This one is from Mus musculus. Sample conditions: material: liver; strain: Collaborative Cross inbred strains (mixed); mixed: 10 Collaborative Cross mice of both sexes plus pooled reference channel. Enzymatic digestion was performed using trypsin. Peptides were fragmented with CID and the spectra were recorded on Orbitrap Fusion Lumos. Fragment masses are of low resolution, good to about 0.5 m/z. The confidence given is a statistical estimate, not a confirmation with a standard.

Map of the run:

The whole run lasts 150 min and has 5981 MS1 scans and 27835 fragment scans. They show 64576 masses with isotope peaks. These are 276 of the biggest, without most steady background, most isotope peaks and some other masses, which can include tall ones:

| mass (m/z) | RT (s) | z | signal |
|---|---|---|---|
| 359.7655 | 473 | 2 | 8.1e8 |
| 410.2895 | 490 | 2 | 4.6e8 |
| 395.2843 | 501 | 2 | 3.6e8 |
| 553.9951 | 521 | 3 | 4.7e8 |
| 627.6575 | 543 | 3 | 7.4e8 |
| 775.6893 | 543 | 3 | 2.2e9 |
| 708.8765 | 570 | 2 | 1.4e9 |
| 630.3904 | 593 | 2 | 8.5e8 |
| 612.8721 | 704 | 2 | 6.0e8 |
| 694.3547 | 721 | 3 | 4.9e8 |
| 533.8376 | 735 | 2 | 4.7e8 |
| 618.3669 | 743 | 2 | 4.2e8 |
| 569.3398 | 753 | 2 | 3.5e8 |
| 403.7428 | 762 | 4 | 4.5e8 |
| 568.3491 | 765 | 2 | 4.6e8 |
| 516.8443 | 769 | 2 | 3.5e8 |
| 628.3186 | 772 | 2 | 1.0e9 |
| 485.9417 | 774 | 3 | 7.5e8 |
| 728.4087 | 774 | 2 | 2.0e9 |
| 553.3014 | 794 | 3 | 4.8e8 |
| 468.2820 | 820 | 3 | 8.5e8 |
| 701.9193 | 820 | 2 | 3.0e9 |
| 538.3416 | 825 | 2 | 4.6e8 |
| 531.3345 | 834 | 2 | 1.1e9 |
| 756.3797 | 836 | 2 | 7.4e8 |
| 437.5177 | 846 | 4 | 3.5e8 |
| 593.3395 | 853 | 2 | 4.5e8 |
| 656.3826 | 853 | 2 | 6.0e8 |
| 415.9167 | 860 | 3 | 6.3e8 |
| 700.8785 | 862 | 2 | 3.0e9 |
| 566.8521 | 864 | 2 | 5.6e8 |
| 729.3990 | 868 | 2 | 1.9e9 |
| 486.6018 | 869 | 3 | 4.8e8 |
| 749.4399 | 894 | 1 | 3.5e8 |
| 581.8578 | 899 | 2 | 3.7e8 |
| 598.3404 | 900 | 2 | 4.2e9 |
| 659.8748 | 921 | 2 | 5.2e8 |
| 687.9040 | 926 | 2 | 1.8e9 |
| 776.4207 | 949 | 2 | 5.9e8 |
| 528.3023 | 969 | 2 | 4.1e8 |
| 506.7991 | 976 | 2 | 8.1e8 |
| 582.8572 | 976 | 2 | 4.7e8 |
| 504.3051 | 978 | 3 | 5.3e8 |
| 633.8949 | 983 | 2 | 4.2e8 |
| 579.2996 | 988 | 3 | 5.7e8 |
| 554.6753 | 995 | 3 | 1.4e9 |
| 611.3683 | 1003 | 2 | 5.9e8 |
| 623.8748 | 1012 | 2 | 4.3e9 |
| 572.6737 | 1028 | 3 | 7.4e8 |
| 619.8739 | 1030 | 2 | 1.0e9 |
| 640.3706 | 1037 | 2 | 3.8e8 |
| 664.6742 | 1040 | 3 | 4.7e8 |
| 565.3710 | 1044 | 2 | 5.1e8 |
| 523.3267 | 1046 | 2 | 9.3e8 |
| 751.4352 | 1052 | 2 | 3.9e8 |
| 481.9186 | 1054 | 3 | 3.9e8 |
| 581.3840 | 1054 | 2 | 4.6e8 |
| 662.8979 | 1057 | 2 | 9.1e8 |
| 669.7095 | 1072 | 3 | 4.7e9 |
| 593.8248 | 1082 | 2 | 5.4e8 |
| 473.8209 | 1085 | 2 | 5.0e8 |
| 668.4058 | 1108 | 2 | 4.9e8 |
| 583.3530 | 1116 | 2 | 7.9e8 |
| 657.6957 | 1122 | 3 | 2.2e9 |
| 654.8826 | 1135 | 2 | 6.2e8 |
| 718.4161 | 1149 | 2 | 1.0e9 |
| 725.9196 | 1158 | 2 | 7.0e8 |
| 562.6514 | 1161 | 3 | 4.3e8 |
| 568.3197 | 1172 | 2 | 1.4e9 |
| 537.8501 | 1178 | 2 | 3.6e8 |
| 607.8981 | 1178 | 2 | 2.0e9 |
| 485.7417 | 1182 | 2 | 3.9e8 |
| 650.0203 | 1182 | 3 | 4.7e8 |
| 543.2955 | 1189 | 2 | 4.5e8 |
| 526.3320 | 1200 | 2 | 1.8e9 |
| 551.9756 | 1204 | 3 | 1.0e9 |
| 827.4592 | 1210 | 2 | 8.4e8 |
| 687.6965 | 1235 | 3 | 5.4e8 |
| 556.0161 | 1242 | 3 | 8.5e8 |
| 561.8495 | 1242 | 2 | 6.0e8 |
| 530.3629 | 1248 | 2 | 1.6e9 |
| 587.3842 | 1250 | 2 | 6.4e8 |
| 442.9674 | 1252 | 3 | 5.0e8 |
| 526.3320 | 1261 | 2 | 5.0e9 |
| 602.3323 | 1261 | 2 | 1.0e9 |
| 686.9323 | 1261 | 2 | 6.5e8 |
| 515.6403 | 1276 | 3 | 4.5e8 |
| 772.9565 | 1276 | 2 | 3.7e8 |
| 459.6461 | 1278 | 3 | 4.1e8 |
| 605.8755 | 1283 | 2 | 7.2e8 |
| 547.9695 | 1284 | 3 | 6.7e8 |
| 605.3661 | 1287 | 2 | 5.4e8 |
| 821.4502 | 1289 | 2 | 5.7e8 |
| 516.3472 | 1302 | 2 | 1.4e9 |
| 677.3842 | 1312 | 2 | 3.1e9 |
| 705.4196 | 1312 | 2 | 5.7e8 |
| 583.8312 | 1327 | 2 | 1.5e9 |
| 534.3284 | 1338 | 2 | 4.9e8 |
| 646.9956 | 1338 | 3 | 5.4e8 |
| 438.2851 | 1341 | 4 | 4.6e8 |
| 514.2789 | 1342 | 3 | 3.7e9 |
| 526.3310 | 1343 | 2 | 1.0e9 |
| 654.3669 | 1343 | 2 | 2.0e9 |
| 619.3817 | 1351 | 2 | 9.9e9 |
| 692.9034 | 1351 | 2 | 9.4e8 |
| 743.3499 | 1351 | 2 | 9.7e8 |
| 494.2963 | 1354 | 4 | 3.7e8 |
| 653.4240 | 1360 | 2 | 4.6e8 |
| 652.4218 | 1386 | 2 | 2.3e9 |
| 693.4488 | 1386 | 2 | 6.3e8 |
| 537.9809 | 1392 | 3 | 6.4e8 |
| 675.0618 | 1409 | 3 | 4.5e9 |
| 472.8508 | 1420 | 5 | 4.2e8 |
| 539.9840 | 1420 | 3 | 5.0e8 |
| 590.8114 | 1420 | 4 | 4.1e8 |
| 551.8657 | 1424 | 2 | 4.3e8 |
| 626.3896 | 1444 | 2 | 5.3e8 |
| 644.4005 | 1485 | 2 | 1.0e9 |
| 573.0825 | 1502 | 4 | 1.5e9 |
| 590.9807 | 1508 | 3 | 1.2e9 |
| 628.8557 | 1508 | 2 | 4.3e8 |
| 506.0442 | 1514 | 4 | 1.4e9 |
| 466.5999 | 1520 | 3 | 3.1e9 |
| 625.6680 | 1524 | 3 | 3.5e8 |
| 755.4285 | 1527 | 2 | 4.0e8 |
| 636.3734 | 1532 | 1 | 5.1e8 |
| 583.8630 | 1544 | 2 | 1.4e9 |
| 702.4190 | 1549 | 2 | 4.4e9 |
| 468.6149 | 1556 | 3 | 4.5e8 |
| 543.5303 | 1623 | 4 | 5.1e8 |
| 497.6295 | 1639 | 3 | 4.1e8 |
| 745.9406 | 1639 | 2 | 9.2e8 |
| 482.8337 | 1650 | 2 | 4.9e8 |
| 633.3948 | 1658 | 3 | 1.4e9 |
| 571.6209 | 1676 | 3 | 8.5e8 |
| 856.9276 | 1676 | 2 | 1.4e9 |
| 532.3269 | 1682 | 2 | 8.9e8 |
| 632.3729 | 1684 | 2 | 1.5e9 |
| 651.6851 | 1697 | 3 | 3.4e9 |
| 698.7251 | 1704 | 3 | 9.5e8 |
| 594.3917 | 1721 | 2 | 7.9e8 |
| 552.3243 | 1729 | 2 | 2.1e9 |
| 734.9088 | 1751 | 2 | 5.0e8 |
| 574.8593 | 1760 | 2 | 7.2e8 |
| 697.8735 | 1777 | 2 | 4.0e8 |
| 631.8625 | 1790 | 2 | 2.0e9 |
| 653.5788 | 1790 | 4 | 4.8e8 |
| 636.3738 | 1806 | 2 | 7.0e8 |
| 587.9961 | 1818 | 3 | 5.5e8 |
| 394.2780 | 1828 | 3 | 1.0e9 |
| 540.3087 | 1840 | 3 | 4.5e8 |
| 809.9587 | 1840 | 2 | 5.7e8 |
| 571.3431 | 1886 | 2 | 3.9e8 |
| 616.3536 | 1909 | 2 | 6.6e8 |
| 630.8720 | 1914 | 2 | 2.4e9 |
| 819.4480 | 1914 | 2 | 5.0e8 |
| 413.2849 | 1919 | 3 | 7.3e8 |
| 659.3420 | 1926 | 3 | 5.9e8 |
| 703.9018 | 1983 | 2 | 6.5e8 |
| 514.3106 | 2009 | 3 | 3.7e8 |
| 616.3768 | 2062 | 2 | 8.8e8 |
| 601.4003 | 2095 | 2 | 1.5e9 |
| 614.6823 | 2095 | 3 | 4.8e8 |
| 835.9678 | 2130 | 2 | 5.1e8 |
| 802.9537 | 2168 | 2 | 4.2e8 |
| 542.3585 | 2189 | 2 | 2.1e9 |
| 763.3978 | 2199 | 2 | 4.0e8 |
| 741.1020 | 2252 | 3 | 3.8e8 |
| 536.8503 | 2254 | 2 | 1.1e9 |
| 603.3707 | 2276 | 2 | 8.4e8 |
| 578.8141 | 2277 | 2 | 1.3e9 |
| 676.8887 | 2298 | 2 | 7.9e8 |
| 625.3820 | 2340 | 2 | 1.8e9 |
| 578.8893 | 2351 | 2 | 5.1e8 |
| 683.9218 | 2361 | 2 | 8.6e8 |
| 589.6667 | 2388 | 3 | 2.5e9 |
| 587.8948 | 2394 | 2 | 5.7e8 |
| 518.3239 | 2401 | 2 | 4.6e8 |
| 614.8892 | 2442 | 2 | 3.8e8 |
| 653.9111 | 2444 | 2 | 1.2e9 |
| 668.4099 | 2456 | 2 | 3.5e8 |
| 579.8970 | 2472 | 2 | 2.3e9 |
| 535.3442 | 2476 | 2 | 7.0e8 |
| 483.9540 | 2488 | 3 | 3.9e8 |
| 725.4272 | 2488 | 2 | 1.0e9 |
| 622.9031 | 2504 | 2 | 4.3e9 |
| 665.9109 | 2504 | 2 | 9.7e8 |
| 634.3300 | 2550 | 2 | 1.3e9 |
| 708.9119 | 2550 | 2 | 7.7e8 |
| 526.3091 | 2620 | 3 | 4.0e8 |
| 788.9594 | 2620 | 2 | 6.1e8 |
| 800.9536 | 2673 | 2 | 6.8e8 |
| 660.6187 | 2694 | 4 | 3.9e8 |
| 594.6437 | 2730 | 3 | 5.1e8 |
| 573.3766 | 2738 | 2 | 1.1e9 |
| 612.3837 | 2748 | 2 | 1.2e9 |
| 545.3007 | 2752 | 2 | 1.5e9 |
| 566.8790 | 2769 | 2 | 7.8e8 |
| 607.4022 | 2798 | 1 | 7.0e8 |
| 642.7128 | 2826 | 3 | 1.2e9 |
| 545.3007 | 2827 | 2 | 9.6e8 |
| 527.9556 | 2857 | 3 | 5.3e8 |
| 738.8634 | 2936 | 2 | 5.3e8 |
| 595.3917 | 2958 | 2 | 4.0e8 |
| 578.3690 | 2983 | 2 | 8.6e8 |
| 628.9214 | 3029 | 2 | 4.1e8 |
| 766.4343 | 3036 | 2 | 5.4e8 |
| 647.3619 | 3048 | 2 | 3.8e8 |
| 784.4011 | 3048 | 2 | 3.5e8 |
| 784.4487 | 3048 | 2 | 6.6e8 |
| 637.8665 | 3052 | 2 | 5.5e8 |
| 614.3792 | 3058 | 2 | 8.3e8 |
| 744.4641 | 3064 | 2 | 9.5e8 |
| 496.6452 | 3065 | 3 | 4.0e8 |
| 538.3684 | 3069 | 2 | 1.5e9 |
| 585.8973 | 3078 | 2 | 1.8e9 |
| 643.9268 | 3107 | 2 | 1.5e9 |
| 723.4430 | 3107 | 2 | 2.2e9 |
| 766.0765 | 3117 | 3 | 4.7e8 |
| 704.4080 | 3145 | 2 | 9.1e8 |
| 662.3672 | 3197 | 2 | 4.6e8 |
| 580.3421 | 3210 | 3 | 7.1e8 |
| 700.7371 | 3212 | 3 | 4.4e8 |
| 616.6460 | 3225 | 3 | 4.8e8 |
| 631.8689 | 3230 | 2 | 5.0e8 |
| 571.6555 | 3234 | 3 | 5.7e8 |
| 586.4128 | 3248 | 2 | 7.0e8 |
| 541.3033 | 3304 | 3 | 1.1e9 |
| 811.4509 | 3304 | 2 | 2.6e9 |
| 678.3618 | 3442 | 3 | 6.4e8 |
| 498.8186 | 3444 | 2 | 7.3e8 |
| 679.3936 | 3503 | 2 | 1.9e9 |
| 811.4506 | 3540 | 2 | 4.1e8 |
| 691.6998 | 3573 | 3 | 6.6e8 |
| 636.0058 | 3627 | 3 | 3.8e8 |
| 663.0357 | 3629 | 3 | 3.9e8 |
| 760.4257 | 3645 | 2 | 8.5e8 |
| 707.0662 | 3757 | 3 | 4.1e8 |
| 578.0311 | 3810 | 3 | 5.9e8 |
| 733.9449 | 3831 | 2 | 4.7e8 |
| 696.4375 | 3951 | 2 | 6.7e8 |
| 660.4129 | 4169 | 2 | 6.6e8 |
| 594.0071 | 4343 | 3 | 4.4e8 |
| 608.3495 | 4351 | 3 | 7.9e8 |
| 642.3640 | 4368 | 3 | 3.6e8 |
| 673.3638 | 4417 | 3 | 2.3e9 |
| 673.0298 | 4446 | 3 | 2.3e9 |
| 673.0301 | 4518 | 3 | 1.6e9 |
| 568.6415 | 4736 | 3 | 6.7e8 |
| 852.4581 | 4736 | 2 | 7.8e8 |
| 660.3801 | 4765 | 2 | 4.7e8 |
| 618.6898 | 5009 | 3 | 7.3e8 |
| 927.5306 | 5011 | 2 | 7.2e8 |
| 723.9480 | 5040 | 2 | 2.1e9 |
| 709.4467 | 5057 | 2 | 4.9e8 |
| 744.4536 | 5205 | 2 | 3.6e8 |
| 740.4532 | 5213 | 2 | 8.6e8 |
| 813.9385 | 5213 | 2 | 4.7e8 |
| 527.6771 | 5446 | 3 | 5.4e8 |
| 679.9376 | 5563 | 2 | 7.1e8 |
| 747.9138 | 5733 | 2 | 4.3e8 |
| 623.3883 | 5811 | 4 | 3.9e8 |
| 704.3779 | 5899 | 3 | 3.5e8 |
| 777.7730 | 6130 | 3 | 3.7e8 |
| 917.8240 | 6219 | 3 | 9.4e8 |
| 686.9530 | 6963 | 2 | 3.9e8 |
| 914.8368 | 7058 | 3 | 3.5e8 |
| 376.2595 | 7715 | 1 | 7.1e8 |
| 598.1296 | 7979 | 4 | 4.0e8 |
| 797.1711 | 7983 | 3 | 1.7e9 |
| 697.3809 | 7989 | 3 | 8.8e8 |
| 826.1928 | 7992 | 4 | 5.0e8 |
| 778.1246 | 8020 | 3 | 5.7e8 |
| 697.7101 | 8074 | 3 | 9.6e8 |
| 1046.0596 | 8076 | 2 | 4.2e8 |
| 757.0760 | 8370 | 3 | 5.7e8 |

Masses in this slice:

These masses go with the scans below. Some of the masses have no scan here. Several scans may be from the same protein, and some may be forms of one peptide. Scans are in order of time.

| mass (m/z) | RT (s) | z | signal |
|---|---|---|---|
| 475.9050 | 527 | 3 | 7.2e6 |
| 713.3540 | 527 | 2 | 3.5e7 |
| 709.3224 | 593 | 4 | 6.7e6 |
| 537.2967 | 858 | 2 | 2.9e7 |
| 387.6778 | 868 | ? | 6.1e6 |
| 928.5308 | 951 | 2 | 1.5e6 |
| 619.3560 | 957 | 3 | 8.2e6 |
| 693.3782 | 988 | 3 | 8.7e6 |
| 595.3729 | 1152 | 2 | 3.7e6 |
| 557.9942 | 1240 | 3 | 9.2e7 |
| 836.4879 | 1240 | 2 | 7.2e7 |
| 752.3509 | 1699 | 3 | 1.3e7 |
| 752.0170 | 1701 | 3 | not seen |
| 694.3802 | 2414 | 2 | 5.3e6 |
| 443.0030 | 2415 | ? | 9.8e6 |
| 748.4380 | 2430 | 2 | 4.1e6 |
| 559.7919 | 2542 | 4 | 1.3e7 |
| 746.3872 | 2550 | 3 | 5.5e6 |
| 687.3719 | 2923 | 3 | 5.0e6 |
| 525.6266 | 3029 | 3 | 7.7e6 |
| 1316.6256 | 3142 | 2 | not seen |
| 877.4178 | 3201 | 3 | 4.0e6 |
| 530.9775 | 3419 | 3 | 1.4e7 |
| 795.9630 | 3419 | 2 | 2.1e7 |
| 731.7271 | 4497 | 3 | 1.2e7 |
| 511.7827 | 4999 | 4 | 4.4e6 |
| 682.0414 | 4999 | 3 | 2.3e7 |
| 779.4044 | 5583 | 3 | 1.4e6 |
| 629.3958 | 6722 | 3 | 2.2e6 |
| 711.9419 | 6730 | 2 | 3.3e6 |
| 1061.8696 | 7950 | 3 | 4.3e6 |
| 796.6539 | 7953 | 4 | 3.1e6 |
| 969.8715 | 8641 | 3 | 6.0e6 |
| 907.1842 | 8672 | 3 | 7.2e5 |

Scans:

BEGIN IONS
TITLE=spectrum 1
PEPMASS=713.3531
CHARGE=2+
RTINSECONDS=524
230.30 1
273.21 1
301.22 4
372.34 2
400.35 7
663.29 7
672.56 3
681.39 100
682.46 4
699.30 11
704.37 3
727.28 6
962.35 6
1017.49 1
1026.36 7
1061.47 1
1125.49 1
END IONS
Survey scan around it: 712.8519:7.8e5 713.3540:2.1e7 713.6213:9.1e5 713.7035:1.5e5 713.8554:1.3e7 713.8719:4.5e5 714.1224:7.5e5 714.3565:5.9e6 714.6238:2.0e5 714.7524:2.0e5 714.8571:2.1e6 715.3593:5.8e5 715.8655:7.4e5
Sequence: (tmt)-AVPSDGNFSM(ox)R (probable)
Source protein: Aromatic-L-amino-acid decarboxylase (Ddc, O88533)
Marked peaks:
273.21	a1
301.22	b1
372.34	a2
400.35	b2
681.39	b5-H2O
682.46	b5-H2O 13C
699.30	b5
704.37	parent-H2O^2
727.28	y6
1017.49	b8
1026.36	y9
1125.49	y10

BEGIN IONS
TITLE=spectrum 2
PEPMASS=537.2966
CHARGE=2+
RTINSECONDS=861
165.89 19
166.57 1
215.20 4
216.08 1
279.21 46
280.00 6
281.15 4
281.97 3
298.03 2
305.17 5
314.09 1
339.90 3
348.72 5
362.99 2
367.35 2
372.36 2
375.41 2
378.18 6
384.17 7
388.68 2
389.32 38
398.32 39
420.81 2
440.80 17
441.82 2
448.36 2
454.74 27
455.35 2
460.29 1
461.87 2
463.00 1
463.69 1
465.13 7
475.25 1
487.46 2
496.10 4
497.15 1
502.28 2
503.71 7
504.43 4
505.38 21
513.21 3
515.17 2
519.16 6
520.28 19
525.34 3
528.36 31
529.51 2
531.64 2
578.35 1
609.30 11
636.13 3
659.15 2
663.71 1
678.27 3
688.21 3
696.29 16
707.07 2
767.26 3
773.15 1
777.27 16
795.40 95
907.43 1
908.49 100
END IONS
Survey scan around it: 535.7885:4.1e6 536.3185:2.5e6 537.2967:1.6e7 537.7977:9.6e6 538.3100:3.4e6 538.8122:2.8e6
Sequence: (tmt)-HELSVIM(ox) (possible); or (tmt)-HELSVLM(ox) (possible)
The I/L forms fit the peaks equally well.
Source protein: Aquaporin-9 (Aqp9, Q9JJJ3)
Marked peaks (best match):
165.89	y1
279.21	y2
378.18	y3
398.32	b5^2
454.74	b6^2
465.13	y4
496.10	b2
497.15	b2 13C
528.36	parent-H2O^2
609.30	b3
678.27	b4-H2O
696.29	b4
777.27	b5-H2O
795.40	b5
908.49	b6

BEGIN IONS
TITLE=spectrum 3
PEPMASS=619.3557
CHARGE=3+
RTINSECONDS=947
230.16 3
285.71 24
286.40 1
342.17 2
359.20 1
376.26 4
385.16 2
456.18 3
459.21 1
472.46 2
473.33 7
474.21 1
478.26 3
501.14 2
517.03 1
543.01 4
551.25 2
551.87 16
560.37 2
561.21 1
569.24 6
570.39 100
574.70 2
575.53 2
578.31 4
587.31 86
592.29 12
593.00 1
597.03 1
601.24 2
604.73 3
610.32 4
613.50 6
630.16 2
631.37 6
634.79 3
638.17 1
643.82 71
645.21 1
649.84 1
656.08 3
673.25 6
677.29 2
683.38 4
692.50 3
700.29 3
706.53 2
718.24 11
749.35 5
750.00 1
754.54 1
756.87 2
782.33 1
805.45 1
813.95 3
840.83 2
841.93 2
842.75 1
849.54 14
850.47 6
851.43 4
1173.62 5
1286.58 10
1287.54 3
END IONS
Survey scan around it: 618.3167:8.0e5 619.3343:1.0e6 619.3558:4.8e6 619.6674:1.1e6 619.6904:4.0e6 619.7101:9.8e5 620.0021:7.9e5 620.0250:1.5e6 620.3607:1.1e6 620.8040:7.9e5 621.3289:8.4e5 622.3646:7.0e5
Sequence: (tmt)-TGATASPSAEALPPK(tmt) (confident)
Source protein: A-kinase anchor protein 1, mitochondrial (Akap1, O08715)
Marked peaks:
285.71	y3^2
376.26	y1
473.33	y2
474.21	y2 13C
543.01	b10-H2O^2
551.87	b10^2
570.39	y3
578.31	b11-H2O^2
587.31	b11^2
631.37	b5
634.79	b12-H2O^2
643.82	b12^2
692.50	b13^2
700.29	b6-H2O
718.24	b6
1173.62	b11
1286.58	b12
1287.54	b12 13C

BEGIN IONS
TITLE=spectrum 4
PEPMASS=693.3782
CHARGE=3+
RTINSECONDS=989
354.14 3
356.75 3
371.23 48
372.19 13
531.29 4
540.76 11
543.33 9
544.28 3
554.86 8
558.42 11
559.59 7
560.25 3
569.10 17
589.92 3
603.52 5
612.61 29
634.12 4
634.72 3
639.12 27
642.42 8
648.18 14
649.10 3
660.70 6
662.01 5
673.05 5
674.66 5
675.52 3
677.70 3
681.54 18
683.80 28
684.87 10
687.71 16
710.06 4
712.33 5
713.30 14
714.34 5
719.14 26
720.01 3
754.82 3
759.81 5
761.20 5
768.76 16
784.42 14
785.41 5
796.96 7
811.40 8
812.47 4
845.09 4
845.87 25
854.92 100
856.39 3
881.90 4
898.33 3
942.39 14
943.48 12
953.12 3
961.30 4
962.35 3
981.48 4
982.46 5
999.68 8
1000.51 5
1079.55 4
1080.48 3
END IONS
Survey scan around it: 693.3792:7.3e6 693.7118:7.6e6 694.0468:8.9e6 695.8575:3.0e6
Sequence: (tmt)-SIGAPGVSTHSAAAVGDPVR (confident)
Source protein: Mevalonate kinase (Mvk, Q9R008)
Marked peaks:
371.23	y3
372.19	y3 13C
540.76	y11^2
543.33	y5
544.28	y5 13C
558.42	b4
569.10	b10^2
612.61	b11^2
639.12	b12-H2O^2
642.42	y6
648.18	b12^2
683.80	y14^2 or b13^2
687.71	parent-H2O^3
713.30	y7
714.34	y7 13C
719.14	b14^2
768.76	b15^2
784.42	y8
785.41	y8 13C
811.40	b7
812.47	b7 13C
854.92	b17^2
942.39	y10
999.68	b9
1000.51	b9 13C
1079.55	y11
1080.48	y11 13C

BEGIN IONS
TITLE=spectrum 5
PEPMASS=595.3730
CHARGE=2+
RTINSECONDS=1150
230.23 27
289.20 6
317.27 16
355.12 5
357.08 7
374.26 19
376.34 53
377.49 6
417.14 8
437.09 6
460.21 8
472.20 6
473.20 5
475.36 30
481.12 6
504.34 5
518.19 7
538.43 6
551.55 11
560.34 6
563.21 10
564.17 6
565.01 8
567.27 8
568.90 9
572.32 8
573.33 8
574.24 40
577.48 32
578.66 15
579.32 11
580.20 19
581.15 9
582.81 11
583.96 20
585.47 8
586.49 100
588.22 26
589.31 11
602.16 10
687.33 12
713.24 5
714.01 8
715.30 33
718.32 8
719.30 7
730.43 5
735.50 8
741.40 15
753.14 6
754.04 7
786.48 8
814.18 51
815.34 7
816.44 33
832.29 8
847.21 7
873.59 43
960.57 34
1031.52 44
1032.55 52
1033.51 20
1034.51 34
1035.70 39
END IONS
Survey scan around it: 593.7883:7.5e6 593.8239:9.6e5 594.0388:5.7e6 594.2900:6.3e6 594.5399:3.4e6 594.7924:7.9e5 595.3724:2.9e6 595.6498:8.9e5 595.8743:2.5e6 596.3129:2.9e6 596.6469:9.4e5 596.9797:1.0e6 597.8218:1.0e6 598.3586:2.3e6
Sequence: (tmt)-SGPMLVK(tmt) (confident)
Source protein: Myocardin-related transcription factor B (Mrtfb, P59759)
Marked peaks:
289.20	a1
317.27	b1
374.26	b2
376.34	y1
377.49	y1 13C
475.36	y2
586.49	parent-H2O^2
588.22	y3
589.31	y3 13C
602.16	b4
715.30	b5
786.48	a6
816.44	y5
873.59	y6

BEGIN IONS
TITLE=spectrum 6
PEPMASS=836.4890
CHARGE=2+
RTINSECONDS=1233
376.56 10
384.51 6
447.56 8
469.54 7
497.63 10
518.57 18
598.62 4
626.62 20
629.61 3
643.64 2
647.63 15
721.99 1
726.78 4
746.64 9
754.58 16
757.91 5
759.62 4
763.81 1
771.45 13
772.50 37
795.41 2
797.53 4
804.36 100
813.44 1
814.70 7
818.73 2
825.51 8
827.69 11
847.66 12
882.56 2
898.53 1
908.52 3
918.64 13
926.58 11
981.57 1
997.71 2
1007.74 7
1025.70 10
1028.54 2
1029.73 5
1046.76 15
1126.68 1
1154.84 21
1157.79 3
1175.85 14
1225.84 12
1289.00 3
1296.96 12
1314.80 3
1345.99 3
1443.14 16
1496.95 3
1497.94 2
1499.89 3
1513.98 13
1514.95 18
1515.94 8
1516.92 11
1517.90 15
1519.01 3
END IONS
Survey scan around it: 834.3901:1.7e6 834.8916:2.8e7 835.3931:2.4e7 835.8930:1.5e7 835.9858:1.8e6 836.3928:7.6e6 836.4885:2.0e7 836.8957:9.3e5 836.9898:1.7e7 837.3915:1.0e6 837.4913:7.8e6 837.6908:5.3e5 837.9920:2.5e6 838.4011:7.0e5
Sequence: (tmt)-PGLEQATVEAAK(tmt) (confident)
Source protein: Mevalonate kinase (Mvk, Q9R008)
Marked peaks:
376.56	y1
384.51	b2
447.56	y2
469.54	a3
497.63	b3
518.57	y3
598.62	a4
626.62	b4
629.61	y4-H2O
647.63	y4
746.64	y5
754.58	b5
825.51	b6
827.69	parent-H2O^2
847.66	y6
918.64	y7
926.58	b7
1007.74	b8-H2O
1025.70	b8
1029.73	y8-NH3
1046.76	y8
1154.84	b9
1157.79	y9-H2O
1175.85	y9
1225.84	b10
1289.00	y10
1296.96	b11
1345.99	y11

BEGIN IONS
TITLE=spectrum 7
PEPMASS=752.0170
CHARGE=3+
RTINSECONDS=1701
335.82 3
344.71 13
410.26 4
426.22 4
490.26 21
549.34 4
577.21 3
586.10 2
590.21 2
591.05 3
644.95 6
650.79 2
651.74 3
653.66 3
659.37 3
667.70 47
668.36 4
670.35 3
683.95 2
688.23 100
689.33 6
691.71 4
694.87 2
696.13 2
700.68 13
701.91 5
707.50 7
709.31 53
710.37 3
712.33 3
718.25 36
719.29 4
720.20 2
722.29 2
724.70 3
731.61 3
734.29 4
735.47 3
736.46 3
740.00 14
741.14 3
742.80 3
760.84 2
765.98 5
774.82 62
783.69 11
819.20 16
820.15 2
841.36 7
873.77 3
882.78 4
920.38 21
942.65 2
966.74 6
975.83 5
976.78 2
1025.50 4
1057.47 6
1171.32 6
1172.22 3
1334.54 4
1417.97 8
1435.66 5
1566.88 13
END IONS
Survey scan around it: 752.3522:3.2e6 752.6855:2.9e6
Sequence: (tmt)-VGYYETDNYTMPTPAM(ox)R (confident)
Source protein: Fatty-acid amide hydrolase 1 (Faah, O08914)
Marked peaks:
344.71	y6^2
410.26	y7^2
490.26	y4
549.34	b3
667.70	b9^2
670.35	y6-H2O
688.23	y6
689.33	y6 13C
707.50	y12^2
709.31	b10-H2O^2
712.33	b4
718.25	b10^2
774.82	b11-H2O^2
783.69	b11^2
819.20	y7
820.15	y7 13C
841.36	b5
920.38	y8
1057.47	b7
1334.54	b9
1435.66	b10
1566.88	b11

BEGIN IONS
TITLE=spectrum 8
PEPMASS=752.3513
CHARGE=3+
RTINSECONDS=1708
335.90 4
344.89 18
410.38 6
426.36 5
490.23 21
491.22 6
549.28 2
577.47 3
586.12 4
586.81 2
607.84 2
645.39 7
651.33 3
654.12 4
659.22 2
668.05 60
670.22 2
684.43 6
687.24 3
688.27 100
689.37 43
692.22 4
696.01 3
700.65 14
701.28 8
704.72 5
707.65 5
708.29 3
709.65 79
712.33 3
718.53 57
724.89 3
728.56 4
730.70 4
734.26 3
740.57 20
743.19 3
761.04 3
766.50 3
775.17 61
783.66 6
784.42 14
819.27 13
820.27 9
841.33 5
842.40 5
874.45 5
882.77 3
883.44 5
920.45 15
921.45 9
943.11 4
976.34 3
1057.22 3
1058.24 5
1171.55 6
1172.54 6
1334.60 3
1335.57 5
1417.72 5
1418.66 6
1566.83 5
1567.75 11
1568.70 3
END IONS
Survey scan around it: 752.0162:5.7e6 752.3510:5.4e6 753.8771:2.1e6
Sequence: (tmt)-VGYYETDNYTMPTPAM(ox)R with an M+1 precursor (confident)
Source protein: Fatty-acid amide hydrolase 1 (Faah, O08914)
Marked peaks:
344.89	y6^2
410.38	y7^2
490.23	y4
491.22	y4 13C
549.28	b3
668.05	b9^2
684.43	a4
688.27	y6
689.37	y6 13C
709.65	b10-H2O^2
712.33	b4
718.53	b10^2
775.17	b11-H2O^2
819.27	y7
820.27	y7 13C
841.33	b5
920.45	y8
921.45	y8 13C
1171.55	b8
1334.60	b9
1417.72	b10-H2O
1418.66	b10-NH3
1566.83	b11

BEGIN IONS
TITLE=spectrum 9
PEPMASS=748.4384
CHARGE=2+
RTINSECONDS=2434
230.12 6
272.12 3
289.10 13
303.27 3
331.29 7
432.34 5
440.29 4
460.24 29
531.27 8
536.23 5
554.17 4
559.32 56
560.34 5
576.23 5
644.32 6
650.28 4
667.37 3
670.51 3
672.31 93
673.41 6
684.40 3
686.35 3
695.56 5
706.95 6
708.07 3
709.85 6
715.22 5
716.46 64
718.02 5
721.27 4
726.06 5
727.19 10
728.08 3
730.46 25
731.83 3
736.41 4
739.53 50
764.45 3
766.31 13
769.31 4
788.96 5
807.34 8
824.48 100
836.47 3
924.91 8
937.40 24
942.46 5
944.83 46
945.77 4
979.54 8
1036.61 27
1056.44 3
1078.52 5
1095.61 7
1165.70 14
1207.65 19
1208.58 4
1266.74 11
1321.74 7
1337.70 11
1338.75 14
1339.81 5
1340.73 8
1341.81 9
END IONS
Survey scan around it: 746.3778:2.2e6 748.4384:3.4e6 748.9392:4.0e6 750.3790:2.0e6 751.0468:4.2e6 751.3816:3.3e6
Sequence: (tmt)-TEVIPPLVENR (confident)
Source protein: Apolipoprotein B-100 (Apob, E9Q414)
Marked peaks:
272.12	y2-NH3
289.10	y2
303.27	a1
331.29	b1
432.34	a2
460.24	b2
531.27	a3
559.32	b3
560.34	b3 13C
644.32	a4
672.31	b4
673.41	b4 13C
727.19	y6
728.08	y6 13C
739.53	parent-H2O^2
769.31	b5
807.34	y7-NH3
824.48	y7
937.40	y8
979.54	b7
1036.61	y9
1078.52	b8
1165.70	y10
1207.65	b9
1208.58	b9 13C
1321.74	b10

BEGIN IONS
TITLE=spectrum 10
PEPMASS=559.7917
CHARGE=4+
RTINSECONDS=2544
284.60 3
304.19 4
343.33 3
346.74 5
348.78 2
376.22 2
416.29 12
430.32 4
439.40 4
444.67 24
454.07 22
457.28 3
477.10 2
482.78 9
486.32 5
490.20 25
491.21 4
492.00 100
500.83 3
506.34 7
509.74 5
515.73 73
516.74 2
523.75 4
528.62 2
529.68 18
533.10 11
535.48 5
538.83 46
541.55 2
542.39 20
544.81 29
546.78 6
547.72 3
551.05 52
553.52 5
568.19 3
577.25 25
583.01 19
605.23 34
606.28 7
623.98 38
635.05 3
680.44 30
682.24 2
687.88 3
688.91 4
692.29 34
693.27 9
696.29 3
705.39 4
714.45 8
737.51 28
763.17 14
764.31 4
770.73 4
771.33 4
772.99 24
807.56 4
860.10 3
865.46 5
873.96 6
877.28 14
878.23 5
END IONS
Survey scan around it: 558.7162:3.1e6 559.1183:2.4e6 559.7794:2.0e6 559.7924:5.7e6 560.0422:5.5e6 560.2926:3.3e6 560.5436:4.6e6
Sequence: (tmt)-LPQQIHHYLNASDWER (confident)
Source protein: Apolipoprotein B-100 (Apob, E9Q414)
Marked peaks:
304.19	y2
343.33	b1
416.29	b8^3
454.07	b9^3
490.20	y3
491.21	y3 13C
492.00	b10^3
515.73	b11^3
542.39	b7^2
544.81	b12^3
577.25	y9^2
583.01	b13^3
605.23	y4
606.28	y4 13C
623.98	b8^2
680.44	b9^2
692.29	y5
693.27	y5 13C
714.45	y11^2
737.51	b10^2
763.17	y6
764.31	y6 13C
772.99	b11^2
873.96	b13^2
877.28	y7
878.23	y7 13C

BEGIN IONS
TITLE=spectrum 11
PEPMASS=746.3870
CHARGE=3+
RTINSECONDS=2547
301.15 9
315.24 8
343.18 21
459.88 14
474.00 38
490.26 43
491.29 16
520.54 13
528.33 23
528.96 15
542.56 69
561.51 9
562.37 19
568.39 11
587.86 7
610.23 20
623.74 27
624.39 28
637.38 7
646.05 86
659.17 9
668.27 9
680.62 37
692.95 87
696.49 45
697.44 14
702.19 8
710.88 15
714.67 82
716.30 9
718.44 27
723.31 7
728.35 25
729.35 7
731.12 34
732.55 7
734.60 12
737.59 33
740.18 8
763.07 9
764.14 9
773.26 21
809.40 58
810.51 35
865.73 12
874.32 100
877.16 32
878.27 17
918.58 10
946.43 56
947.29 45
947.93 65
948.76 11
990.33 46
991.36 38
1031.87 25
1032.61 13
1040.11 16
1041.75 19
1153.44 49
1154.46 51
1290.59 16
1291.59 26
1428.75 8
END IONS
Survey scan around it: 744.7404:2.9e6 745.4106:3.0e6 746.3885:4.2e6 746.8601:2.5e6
Sequence: (tmt)-LPQQIHHYLNASDWER with an M+1 precursor (probable); or (tmt)-LPQQIHHYLN(deam)ASDWER (unlikely)
The extra dalton could be deamidation or an isotope peak.
Source protein: Apolipoprotein B-100 (Apob, E9Q414)
Marked peaks (best match):
315.24	a1
343.18	b1
474.00	b6^2
490.26	y3
491.29	y3 13C
542.56	b7^2
568.39	b3 or y9-H2O^2
623.74	b8^2
646.05	y10^2
680.62	b9^2
714.67	y11^2
728.35	b10-H2O^2
737.59	b10^2
740.18	parent-H2O^3
773.26	b11^2
809.40	b5
810.51	b5 13C
874.32	b13^2
877.16	y7
878.27	y7 13C
946.43	b6
947.93	y15^2
990.33	y8
1031.87	b15^2
1153.44	y9
1290.59	y10

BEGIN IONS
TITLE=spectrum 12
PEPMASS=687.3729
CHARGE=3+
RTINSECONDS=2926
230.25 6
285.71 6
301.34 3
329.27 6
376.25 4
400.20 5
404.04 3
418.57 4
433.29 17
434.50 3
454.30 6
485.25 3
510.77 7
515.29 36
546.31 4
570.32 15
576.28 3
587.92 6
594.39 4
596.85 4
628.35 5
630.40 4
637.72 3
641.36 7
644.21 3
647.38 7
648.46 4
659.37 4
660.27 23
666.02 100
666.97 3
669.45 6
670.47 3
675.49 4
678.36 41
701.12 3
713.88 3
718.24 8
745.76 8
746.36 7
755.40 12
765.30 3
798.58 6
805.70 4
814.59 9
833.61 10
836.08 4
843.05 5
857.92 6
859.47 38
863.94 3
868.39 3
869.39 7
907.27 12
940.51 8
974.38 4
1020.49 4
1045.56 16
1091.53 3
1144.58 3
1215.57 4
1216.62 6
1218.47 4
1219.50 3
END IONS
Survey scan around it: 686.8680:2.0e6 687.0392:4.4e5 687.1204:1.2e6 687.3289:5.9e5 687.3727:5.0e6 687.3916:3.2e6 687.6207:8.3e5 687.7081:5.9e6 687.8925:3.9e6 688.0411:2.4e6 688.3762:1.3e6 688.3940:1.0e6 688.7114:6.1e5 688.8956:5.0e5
Sequence: (tmt)-C(cam)M(ox)LDAALATLNAHGK(tmt) (confident)
Source protein: Stalled ribosome sensor GCN1 (Gcn1, E9PVA8)
Marked peaks:
376.25	y1
433.29	y2
485.25	y7^2
510.77	b7^2
546.31	b8^2
570.32	y3
596.85	b9^2
641.36	y4
745.76	b12^2
755.40	y5
765.30	b4
814.59	b13^2
836.08	y14^2
843.05	b14^2
907.27	b6
1020.49	b7
1091.53	b8

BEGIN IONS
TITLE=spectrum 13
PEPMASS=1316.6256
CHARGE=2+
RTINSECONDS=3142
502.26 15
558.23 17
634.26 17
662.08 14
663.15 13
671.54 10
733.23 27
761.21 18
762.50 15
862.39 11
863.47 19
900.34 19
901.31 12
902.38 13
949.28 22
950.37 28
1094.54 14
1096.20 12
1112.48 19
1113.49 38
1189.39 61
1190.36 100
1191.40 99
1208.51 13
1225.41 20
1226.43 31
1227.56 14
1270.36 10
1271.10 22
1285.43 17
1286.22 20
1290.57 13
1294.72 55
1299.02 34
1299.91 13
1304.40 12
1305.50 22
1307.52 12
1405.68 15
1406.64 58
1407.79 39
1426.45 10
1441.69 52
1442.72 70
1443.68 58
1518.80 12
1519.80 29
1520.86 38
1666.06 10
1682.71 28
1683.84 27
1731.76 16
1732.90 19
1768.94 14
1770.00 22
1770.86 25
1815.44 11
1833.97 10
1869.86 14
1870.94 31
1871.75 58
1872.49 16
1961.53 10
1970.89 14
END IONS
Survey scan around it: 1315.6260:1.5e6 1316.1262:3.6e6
Sequence: (tmt)-GTNC(cam)VTSYLTDC(cam)ETQLSQAPR with an M+2 precursor (probable)
Source protein: Fatty-acid amide hydrolase 1 (Faah, O08914)
Marked peaks:
502.26	b3
558.23	y5
634.26	a4
662.08	b4
733.23	a5
761.21	b5
862.39	b6
900.34	y8
901.31	y8 13C
949.28	b7
1094.54	b8-H2O
1112.48	b8
1189.39	y10
1208.51	b9-NH3
1225.41	b9
1304.40	y11
1405.68	y12
1441.69	b11
1518.80	y13
1869.86	y16

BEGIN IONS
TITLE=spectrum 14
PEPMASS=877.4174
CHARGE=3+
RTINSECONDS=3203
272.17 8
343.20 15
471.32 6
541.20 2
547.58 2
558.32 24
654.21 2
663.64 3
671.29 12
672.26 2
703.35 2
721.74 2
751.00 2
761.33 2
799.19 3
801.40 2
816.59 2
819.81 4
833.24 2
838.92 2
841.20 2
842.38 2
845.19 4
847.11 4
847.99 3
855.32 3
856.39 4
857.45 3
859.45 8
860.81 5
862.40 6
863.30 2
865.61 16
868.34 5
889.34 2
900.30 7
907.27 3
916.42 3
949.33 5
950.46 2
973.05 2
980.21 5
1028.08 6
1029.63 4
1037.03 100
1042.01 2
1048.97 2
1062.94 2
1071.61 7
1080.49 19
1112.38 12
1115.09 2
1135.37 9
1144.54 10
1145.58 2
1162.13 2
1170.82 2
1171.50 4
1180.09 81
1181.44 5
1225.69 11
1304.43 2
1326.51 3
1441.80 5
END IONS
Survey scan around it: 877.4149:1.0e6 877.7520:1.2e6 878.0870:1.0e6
Sequence: (tmt)-GTNC(cam)VTSYLTDC(cam)ETQLSQAPR (confident)
Source protein: Fatty-acid amide hydrolase 1 (Faah, O08914)
Marked peaks:
272.17	y2
343.20	y3
471.32	y4
558.32	y5
671.29	y6
672.26	y6 13C
761.33	b5
801.40	b12^2
862.40	b6
863.30	b6 13C
865.61	b13^2
900.30	y8
916.42	b14^2
949.33	b7
950.46	b7 13C
1028.08	b16-H2O^2
1029.63	y9
1037.03	b16^2
1071.61	b17-H2O^2
1080.49	b17^2
1112.38	b8
1135.37	b18-H2O^2
1144.54	b18^2
1180.09	b19^2
1225.69	b9
1304.43	y11
1326.51	b10
1441.80	b11

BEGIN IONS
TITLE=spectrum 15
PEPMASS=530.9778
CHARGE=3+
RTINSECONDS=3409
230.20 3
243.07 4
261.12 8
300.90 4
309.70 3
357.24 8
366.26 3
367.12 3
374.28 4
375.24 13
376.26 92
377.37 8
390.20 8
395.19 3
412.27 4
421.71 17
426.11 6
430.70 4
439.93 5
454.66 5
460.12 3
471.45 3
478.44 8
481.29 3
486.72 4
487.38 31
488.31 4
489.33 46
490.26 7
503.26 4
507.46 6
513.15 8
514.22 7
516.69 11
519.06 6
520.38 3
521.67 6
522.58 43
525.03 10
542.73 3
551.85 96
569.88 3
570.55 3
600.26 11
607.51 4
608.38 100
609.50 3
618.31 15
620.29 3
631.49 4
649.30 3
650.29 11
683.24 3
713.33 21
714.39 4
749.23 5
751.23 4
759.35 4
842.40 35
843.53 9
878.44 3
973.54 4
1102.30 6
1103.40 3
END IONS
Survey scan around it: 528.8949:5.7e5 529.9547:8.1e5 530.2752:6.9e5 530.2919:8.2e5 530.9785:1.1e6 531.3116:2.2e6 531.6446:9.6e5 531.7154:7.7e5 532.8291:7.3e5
Sequence: (tmt)-EQIIEMELK(tmt) (confident)
Source protein: Stalled ribosome sensor GCN1 (Gcn1, E9PVA8)
Marked peaks:
357.24	b4^2
375.24	y4^2
376.26	y1
377.37	y1 13C
421.71	b5^2
487.38	b6^2
489.33	y2
490.26	y2 13C
525.03	parent-H2O^3
551.85	b7^2
600.26	b3
608.38	b8^2
618.31	y3
713.33	b4
714.39	b4 13C
842.40	b5
843.53	b5 13C
878.44	y5

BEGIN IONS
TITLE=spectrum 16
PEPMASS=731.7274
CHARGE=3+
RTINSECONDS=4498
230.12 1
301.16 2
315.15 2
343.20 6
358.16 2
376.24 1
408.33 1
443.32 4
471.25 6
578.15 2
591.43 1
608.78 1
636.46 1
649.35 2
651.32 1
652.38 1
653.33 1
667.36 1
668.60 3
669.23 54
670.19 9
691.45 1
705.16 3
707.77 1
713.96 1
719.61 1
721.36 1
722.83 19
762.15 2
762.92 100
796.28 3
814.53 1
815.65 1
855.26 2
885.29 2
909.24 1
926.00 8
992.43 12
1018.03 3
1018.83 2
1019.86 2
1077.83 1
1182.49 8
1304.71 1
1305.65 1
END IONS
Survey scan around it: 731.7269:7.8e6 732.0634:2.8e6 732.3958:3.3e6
Sequence: (tmt)-LPGRPLQAFEADPFYSR (probable)
Source protein: TRAF-type zinc finger domain-containing protein 1 (Trafd1, Q3UDK1)
Marked peaks:
343.20	b1
669.23	y5
670.19	y5 13C
705.16	b11^2
722.83	y12^2
762.92	b12^2
885.29	b14^2
926.00	y16^2

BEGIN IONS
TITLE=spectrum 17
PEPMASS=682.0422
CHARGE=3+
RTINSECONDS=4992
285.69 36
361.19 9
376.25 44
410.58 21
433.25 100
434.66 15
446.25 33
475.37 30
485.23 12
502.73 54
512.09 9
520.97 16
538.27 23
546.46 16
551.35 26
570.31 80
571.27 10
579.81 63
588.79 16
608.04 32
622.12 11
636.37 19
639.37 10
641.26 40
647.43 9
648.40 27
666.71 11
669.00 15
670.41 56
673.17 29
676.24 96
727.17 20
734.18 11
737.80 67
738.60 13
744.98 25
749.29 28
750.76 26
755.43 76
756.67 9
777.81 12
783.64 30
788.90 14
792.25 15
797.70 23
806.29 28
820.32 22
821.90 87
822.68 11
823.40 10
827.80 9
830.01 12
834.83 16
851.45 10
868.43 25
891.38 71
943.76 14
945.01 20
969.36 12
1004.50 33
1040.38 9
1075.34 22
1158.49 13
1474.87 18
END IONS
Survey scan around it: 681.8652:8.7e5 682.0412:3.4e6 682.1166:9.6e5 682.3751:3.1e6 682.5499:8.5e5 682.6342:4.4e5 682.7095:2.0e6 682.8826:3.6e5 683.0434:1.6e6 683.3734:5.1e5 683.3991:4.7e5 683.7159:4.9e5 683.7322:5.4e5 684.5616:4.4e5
Compared with scan 12, the neutral mass is about 15.99 Da lighter. Recurring here: that scan's y1, y2, y3, y4, y5 and y7^2. Shifted by that mass, divided by the ion's charge: scan 12's b4 to 749.29, b6 to 891.38, b7 to 1004.50, b7^2 to 502.73, b8^2 to 538.27.
Sequence: (tmt)-C(cam)MLDAALATLNAHGK(tmt) (confident)
Source protein: Stalled ribosome sensor GCN1 (Gcn1, E9PVA8)
Marked peaks:
285.69	y3^2
376.25	y1
433.25	y2
446.25	b6^2
485.23	y7^2
502.73	b7^2
520.97	y8^2
538.27	b8^2
570.31	y3
571.27	y3 13C
579.81	b9-H2O^2
588.79	b9^2
636.37	b10-H2O^2
639.37	y11-H2O^2
641.26	y4
648.40	y11^2
676.24	parent-H2O^3
737.80	b12^2
749.29	b4
755.43	y5
806.29	b13^2
820.32	b5
827.80	y14^2
834.83	b14^2
851.45	y6-NH3
868.43	y6
891.38	b6
1004.50	b7

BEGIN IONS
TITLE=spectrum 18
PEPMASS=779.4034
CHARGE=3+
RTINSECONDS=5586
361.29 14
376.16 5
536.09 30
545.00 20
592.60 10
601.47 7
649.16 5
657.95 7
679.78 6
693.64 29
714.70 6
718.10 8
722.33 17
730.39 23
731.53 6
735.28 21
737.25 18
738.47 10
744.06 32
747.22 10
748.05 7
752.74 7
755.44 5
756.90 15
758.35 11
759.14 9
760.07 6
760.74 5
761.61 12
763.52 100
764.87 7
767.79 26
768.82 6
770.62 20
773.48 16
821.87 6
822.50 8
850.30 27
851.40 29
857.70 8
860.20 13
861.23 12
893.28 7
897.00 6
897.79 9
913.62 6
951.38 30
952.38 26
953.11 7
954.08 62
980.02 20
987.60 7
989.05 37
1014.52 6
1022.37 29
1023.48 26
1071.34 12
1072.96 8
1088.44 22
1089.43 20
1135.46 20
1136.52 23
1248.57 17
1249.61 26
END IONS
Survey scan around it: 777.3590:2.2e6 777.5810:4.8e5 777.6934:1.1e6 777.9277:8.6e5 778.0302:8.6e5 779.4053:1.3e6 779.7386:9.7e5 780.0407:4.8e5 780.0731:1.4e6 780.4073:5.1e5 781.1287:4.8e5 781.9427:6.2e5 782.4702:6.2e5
Sequence: (tmt)-EIEEYELLHTLNFDSVR (confident)
Source protein: Phospholipid-transporting ATPase 11C (Atp11c, Q9QZW0)
Marked peaks:
545.00	y9^2
601.47	y10^2
657.95	y11^2
693.64	b9^2
722.33	y12^2
730.39	b4
731.53	b4 13C
737.25	y6
744.06	b10^2
773.48	parent-H2O^3
850.30	y7
857.70	b12^2
893.28	b5
951.38	y8
1022.37	b6
1072.96	b16-NH3^2 or b16-H2O^2
1088.44	y9
1135.46	b7
1248.57	b8

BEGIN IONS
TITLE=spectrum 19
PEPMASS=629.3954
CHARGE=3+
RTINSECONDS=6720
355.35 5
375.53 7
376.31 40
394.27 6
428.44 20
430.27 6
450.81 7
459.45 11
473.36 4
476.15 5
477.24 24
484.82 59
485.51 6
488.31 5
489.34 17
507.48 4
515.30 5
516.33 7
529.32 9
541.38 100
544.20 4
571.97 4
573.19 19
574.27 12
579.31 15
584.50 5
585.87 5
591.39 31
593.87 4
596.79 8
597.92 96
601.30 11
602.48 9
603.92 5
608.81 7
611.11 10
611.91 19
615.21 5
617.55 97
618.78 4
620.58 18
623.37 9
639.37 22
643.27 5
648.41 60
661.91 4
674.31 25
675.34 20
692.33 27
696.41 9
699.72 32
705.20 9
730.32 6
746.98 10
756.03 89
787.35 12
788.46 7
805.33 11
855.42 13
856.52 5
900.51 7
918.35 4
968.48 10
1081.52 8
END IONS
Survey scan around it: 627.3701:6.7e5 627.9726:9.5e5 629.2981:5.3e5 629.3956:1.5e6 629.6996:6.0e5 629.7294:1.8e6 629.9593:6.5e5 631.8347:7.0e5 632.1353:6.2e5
Sequence: (tmt)-SLPSLQILLTNTK(tmt) (confident)
Source protein: Mevalonate kinase (Mvk, Q9R008)
Marked peaks:
376.31	y1
428.44	b6^2
430.27	b2
477.24	y2
484.82	b7^2
516.33	y7^2
541.38	b8^2
573.19	y3-H2O
591.39	y3
597.92	b9^2
623.37	parent-H2O^3
639.37	b10-H2O^2
648.41	b10^2
674.31	y4-H2O
692.33	y4
696.41	b11-H2O^2
746.98	b12-H2O^2
756.03	b12^2
787.35	y5-H2O
805.33	y5
855.42	b6
856.52	b6 13C
900.51	y6-H2O
968.48	b7
1081.52	b8

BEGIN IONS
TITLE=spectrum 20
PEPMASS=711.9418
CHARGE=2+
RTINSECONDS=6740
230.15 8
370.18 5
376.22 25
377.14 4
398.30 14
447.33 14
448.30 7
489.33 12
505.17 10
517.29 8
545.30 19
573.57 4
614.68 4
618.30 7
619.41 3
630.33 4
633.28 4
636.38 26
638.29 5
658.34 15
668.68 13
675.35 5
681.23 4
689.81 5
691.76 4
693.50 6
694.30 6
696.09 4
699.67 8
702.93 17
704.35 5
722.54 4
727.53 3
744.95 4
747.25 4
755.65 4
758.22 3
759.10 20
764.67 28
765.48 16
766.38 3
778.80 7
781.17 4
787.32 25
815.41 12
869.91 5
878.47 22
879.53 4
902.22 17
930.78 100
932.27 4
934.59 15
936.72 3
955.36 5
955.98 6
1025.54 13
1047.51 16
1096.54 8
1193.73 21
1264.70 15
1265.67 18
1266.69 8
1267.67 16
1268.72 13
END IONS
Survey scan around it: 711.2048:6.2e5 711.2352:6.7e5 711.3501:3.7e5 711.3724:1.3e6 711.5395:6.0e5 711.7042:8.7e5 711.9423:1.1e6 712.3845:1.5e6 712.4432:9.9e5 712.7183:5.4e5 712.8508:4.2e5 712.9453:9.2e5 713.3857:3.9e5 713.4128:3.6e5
Sequence: (tmt)-PAFLEFLK(tmt) (confident)
Source protein: Rho guanine nucleotide exchange factor 10-like protein (Arhgef10l, A2AWP8) (or a close relative)
Marked peaks:
370.18	a2
376.22	y1
377.14	y1 13C
398.30	b2
489.33	y2
517.29	a3
545.30	b3
618.30	y3-H2O
630.33	a4
636.38	y3
658.34	b4
702.93	parent-H2O^2
787.32	b5
878.47	y5
879.53	y5 13C
934.59	b6
1025.54	y6
1047.51	b7
1096.54	y7

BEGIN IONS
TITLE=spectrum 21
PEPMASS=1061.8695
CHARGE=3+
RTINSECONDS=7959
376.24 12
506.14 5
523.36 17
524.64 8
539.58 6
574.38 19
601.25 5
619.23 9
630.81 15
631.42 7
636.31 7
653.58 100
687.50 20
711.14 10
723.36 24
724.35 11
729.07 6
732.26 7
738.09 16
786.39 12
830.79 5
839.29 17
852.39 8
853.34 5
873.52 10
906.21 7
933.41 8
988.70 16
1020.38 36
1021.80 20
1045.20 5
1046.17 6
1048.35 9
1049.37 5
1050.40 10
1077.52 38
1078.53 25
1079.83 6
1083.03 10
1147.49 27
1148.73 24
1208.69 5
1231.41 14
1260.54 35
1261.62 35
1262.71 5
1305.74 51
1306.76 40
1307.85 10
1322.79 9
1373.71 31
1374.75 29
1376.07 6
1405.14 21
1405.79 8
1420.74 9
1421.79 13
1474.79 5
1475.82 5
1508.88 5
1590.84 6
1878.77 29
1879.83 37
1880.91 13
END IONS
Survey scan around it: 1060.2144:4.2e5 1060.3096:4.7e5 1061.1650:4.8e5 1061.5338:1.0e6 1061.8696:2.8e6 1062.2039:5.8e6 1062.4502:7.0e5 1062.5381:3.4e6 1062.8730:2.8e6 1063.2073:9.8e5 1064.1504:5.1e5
Sequence: (tmt)-QNQDAFDVIITDSSDPMGPAESLFK(tmt) (confident)
Source protein: Spermidine synthase (Srm, Q64674)
Marked peaks:
376.24	y1
506.14	y2-NH3
523.36	y2
524.64	b7^2
574.38	b8^2
619.23	y3-NH3
630.81	b9^2
636.31	y3
653.58	y10^2
687.50	b10^2
723.36	y4
724.35	y4 13C
786.39	b5 or b12-H2O^2
839.29	b13^2
852.39	y5
853.34	y5 13C
873.52	b14-H2O^2
933.41	b6
988.70	b16^2
1020.38	y7
1048.35	b7
1049.37	b7 13C
1077.52	y8
1078.53	y8 13C
1147.49	b8
1208.69	y9
1231.41	b21^2
1260.54	b9
1305.74	y10
1306.76	y10 13C
1373.71	b10
1374.75	b10 13C
1420.74	y11
1474.79	b11
1475.82	b11 13C
1878.77	b15
1879.83	b15 13C

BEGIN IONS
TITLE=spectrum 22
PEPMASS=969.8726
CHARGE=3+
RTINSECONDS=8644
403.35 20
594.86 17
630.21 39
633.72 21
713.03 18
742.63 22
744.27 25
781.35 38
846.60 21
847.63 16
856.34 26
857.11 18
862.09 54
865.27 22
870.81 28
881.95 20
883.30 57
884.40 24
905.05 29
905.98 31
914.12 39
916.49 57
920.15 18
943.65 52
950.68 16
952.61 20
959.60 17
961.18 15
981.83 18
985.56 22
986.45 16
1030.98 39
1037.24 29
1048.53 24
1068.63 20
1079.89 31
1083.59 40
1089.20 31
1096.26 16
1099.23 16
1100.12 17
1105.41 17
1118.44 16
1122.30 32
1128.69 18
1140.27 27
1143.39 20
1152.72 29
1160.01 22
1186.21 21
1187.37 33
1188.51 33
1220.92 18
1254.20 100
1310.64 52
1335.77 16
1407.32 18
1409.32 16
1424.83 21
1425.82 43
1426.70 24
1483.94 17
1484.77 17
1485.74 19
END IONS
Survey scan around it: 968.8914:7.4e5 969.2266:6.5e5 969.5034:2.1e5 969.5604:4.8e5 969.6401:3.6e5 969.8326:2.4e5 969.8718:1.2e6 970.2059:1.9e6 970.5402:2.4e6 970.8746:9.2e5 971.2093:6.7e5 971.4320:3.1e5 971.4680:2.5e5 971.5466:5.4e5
Sequence: (tmt)-QQNLAVSESPVTPSALAELLNLLDR (probable)
Source protein: Glutamyl-tRNA(Gln) amidotransferase subunit B, mitochondrial (Gatb, Q99JT1)
Marked peaks:
630.21	y5
713.03	y13^2 or b4
742.63	b12^2
856.34	y7
865.27	b6-H2O
883.30	b6
884.40	b6 13C
905.05	y17^2
985.56	y8
986.45	y8 13C
1424.83	y13

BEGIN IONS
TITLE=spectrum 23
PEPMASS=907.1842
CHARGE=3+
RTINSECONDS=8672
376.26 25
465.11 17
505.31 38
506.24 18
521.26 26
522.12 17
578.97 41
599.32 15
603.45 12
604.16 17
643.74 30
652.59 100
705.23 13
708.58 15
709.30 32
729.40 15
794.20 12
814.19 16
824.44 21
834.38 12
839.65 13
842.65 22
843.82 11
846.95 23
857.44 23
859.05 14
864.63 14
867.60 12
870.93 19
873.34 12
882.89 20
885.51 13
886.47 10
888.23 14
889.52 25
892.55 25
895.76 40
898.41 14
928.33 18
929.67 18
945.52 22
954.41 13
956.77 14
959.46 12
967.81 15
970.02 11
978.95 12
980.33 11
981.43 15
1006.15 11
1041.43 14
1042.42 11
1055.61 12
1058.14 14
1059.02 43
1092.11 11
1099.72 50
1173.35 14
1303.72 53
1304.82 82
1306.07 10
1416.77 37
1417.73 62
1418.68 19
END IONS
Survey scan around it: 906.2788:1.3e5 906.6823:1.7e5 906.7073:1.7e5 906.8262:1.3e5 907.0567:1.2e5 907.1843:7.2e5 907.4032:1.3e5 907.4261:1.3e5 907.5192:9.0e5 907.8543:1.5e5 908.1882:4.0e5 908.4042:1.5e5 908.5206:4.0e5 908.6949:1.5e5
Sequence: (tmt)-GDTLLQALDFLPLLM(ox)QTVEK(tmt) (confident)
Source protein: Stalled ribosome sensor GCN1 (Gcn1, E9PVA8)
Marked peaks:
376.26	y1
505.31	y2
578.97	b9^2
652.59	b10^2 or y9^2
709.30	y10^2 or b11^2
729.40	b5
814.19	b13^2
857.44	b6
1059.02	b17^2
1303.72	y9 or b10
1416.77	y10 or b11

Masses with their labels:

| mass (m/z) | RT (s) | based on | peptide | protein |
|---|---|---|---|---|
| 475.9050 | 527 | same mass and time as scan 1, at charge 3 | (tmt)-AVPSDGNFSM(ox)R | Ddc |
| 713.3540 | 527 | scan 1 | (tmt)-AVPSDGNFSM(ox)R | Ddc |
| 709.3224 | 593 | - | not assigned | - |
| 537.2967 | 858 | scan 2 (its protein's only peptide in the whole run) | (tmt)-HELSVIM(ox) (I or L uncertain) | Aqp9 (rests on one peptide) |
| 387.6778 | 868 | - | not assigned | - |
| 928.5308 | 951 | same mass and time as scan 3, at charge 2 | (tmt)-TGATASPSAEALPPK(tmt) | Akap1 |
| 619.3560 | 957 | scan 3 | (tmt)-TGATASPSAEALPPK(tmt) | Akap1 |
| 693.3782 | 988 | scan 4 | (tmt)-SIGAPGVSTHSAAAVGDPVR | Mvk |
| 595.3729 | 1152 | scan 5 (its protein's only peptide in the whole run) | (tmt)-SGPMLVK(tmt) | Mrtfb (rests on one peptide) |
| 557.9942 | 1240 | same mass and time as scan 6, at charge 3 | (tmt)-PGLEQATVEAAK(tmt) | Mvk |
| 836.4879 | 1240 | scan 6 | (tmt)-PGLEQATVEAAK(tmt) | Mvk |
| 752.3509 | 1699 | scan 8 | (tmt)-VGYYETDNYTMPTPAM(ox)R with an M+1 precursor | Faah |
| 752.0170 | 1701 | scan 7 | (tmt)-VGYYETDNYTMPTPAM(ox)R | Faah |
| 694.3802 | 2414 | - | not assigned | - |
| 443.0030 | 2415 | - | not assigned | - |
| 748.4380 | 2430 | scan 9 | (tmt)-TEVIPPLVENR | Apob |
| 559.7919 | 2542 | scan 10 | (tmt)-LPQQIHHYLNASDWER | Apob |
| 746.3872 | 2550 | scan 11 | (tmt)-LPQQIHHYLNASDWER with an M+1 precursor | Apob |
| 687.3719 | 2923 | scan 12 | (tmt)-C(cam)M(ox)LDAALATLNAHGK(tmt) | Gcn1 |
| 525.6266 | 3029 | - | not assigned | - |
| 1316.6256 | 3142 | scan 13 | (tmt)-GTNC(cam)VTSYLTDC(cam)ETQLSQAPR with an M+2 precursor | Faah |
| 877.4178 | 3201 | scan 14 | (tmt)-GTNC(cam)VTSYLTDC(cam)ETQLSQAPR | Faah |
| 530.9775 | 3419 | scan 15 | (tmt)-EQIIEMELK(tmt) | Gcn1 |
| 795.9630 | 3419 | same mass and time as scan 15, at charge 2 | (tmt)-EQIIEMELK(tmt) | Gcn1 |
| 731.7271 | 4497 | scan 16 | (tmt)-LPGRPLQAFEADPFYSR | Trafd1 |
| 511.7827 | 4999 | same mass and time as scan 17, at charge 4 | (tmt)-C(cam)MLDAALATLNAHGK(tmt) | Gcn1 |
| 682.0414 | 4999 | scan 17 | (tmt)-C(cam)MLDAALATLNAHGK(tmt) | Gcn1 |
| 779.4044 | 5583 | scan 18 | (tmt)-EIEEYELLHTLNFDSVR | Atp11c |
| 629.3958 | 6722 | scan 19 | (tmt)-SLPSLQILLTNTK(tmt) | Mvk |
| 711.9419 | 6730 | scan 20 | (tmt)-PAFLEFLK(tmt) | Arhgef10l (or a close relative) |
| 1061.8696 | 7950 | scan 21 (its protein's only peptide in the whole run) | (tmt)-QNQDAFDVIITDSSDPMGPAESLFK(tmt) | Srm (rests on one peptide) |
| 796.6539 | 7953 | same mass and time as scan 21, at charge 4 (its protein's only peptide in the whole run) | (tmt)-QNQDAFDVIITDSSDPMGPAESLFK(tmt) | Srm (rests on one peptide) |
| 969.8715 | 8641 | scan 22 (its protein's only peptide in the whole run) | (tmt)-QQNLAVSESPVTPSALAELLNLLDR | Gatb (rests on one peptide) |
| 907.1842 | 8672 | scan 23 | (tmt)-GDTLLQALDFLPLLM(ox)QTVEK(tmt) | Gcn1 |

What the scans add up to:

- Scans 4, 6 and 19: 3 peptides of Mevalonate kinase (Mvk, Q9R008). These scans cover residues 226-238, 346-357 and 371-390 of its 395 residues.
- Scans 7, 8, 13 and 14: 2 peptides of Fatty-acid amide hydrolase 1 (Faah, O08914). These scans cover residues 110-130 and 327-343 of its 579 residues.
- Scans 9, 10 and 11: 2 peptides of Apolipoprotein B-100 (Apob, E9Q414). These scans cover residues 950-960 and 2117-2132 of its 4505 residues.
- Scans 12, 15, 17 and 23: 3 peptides of Stalled ribosome sensor GCN1 (Gcn1, E9PVA8). These scans cover residues 456-475, 803-811 and 1275-1289 of its 2671 residues.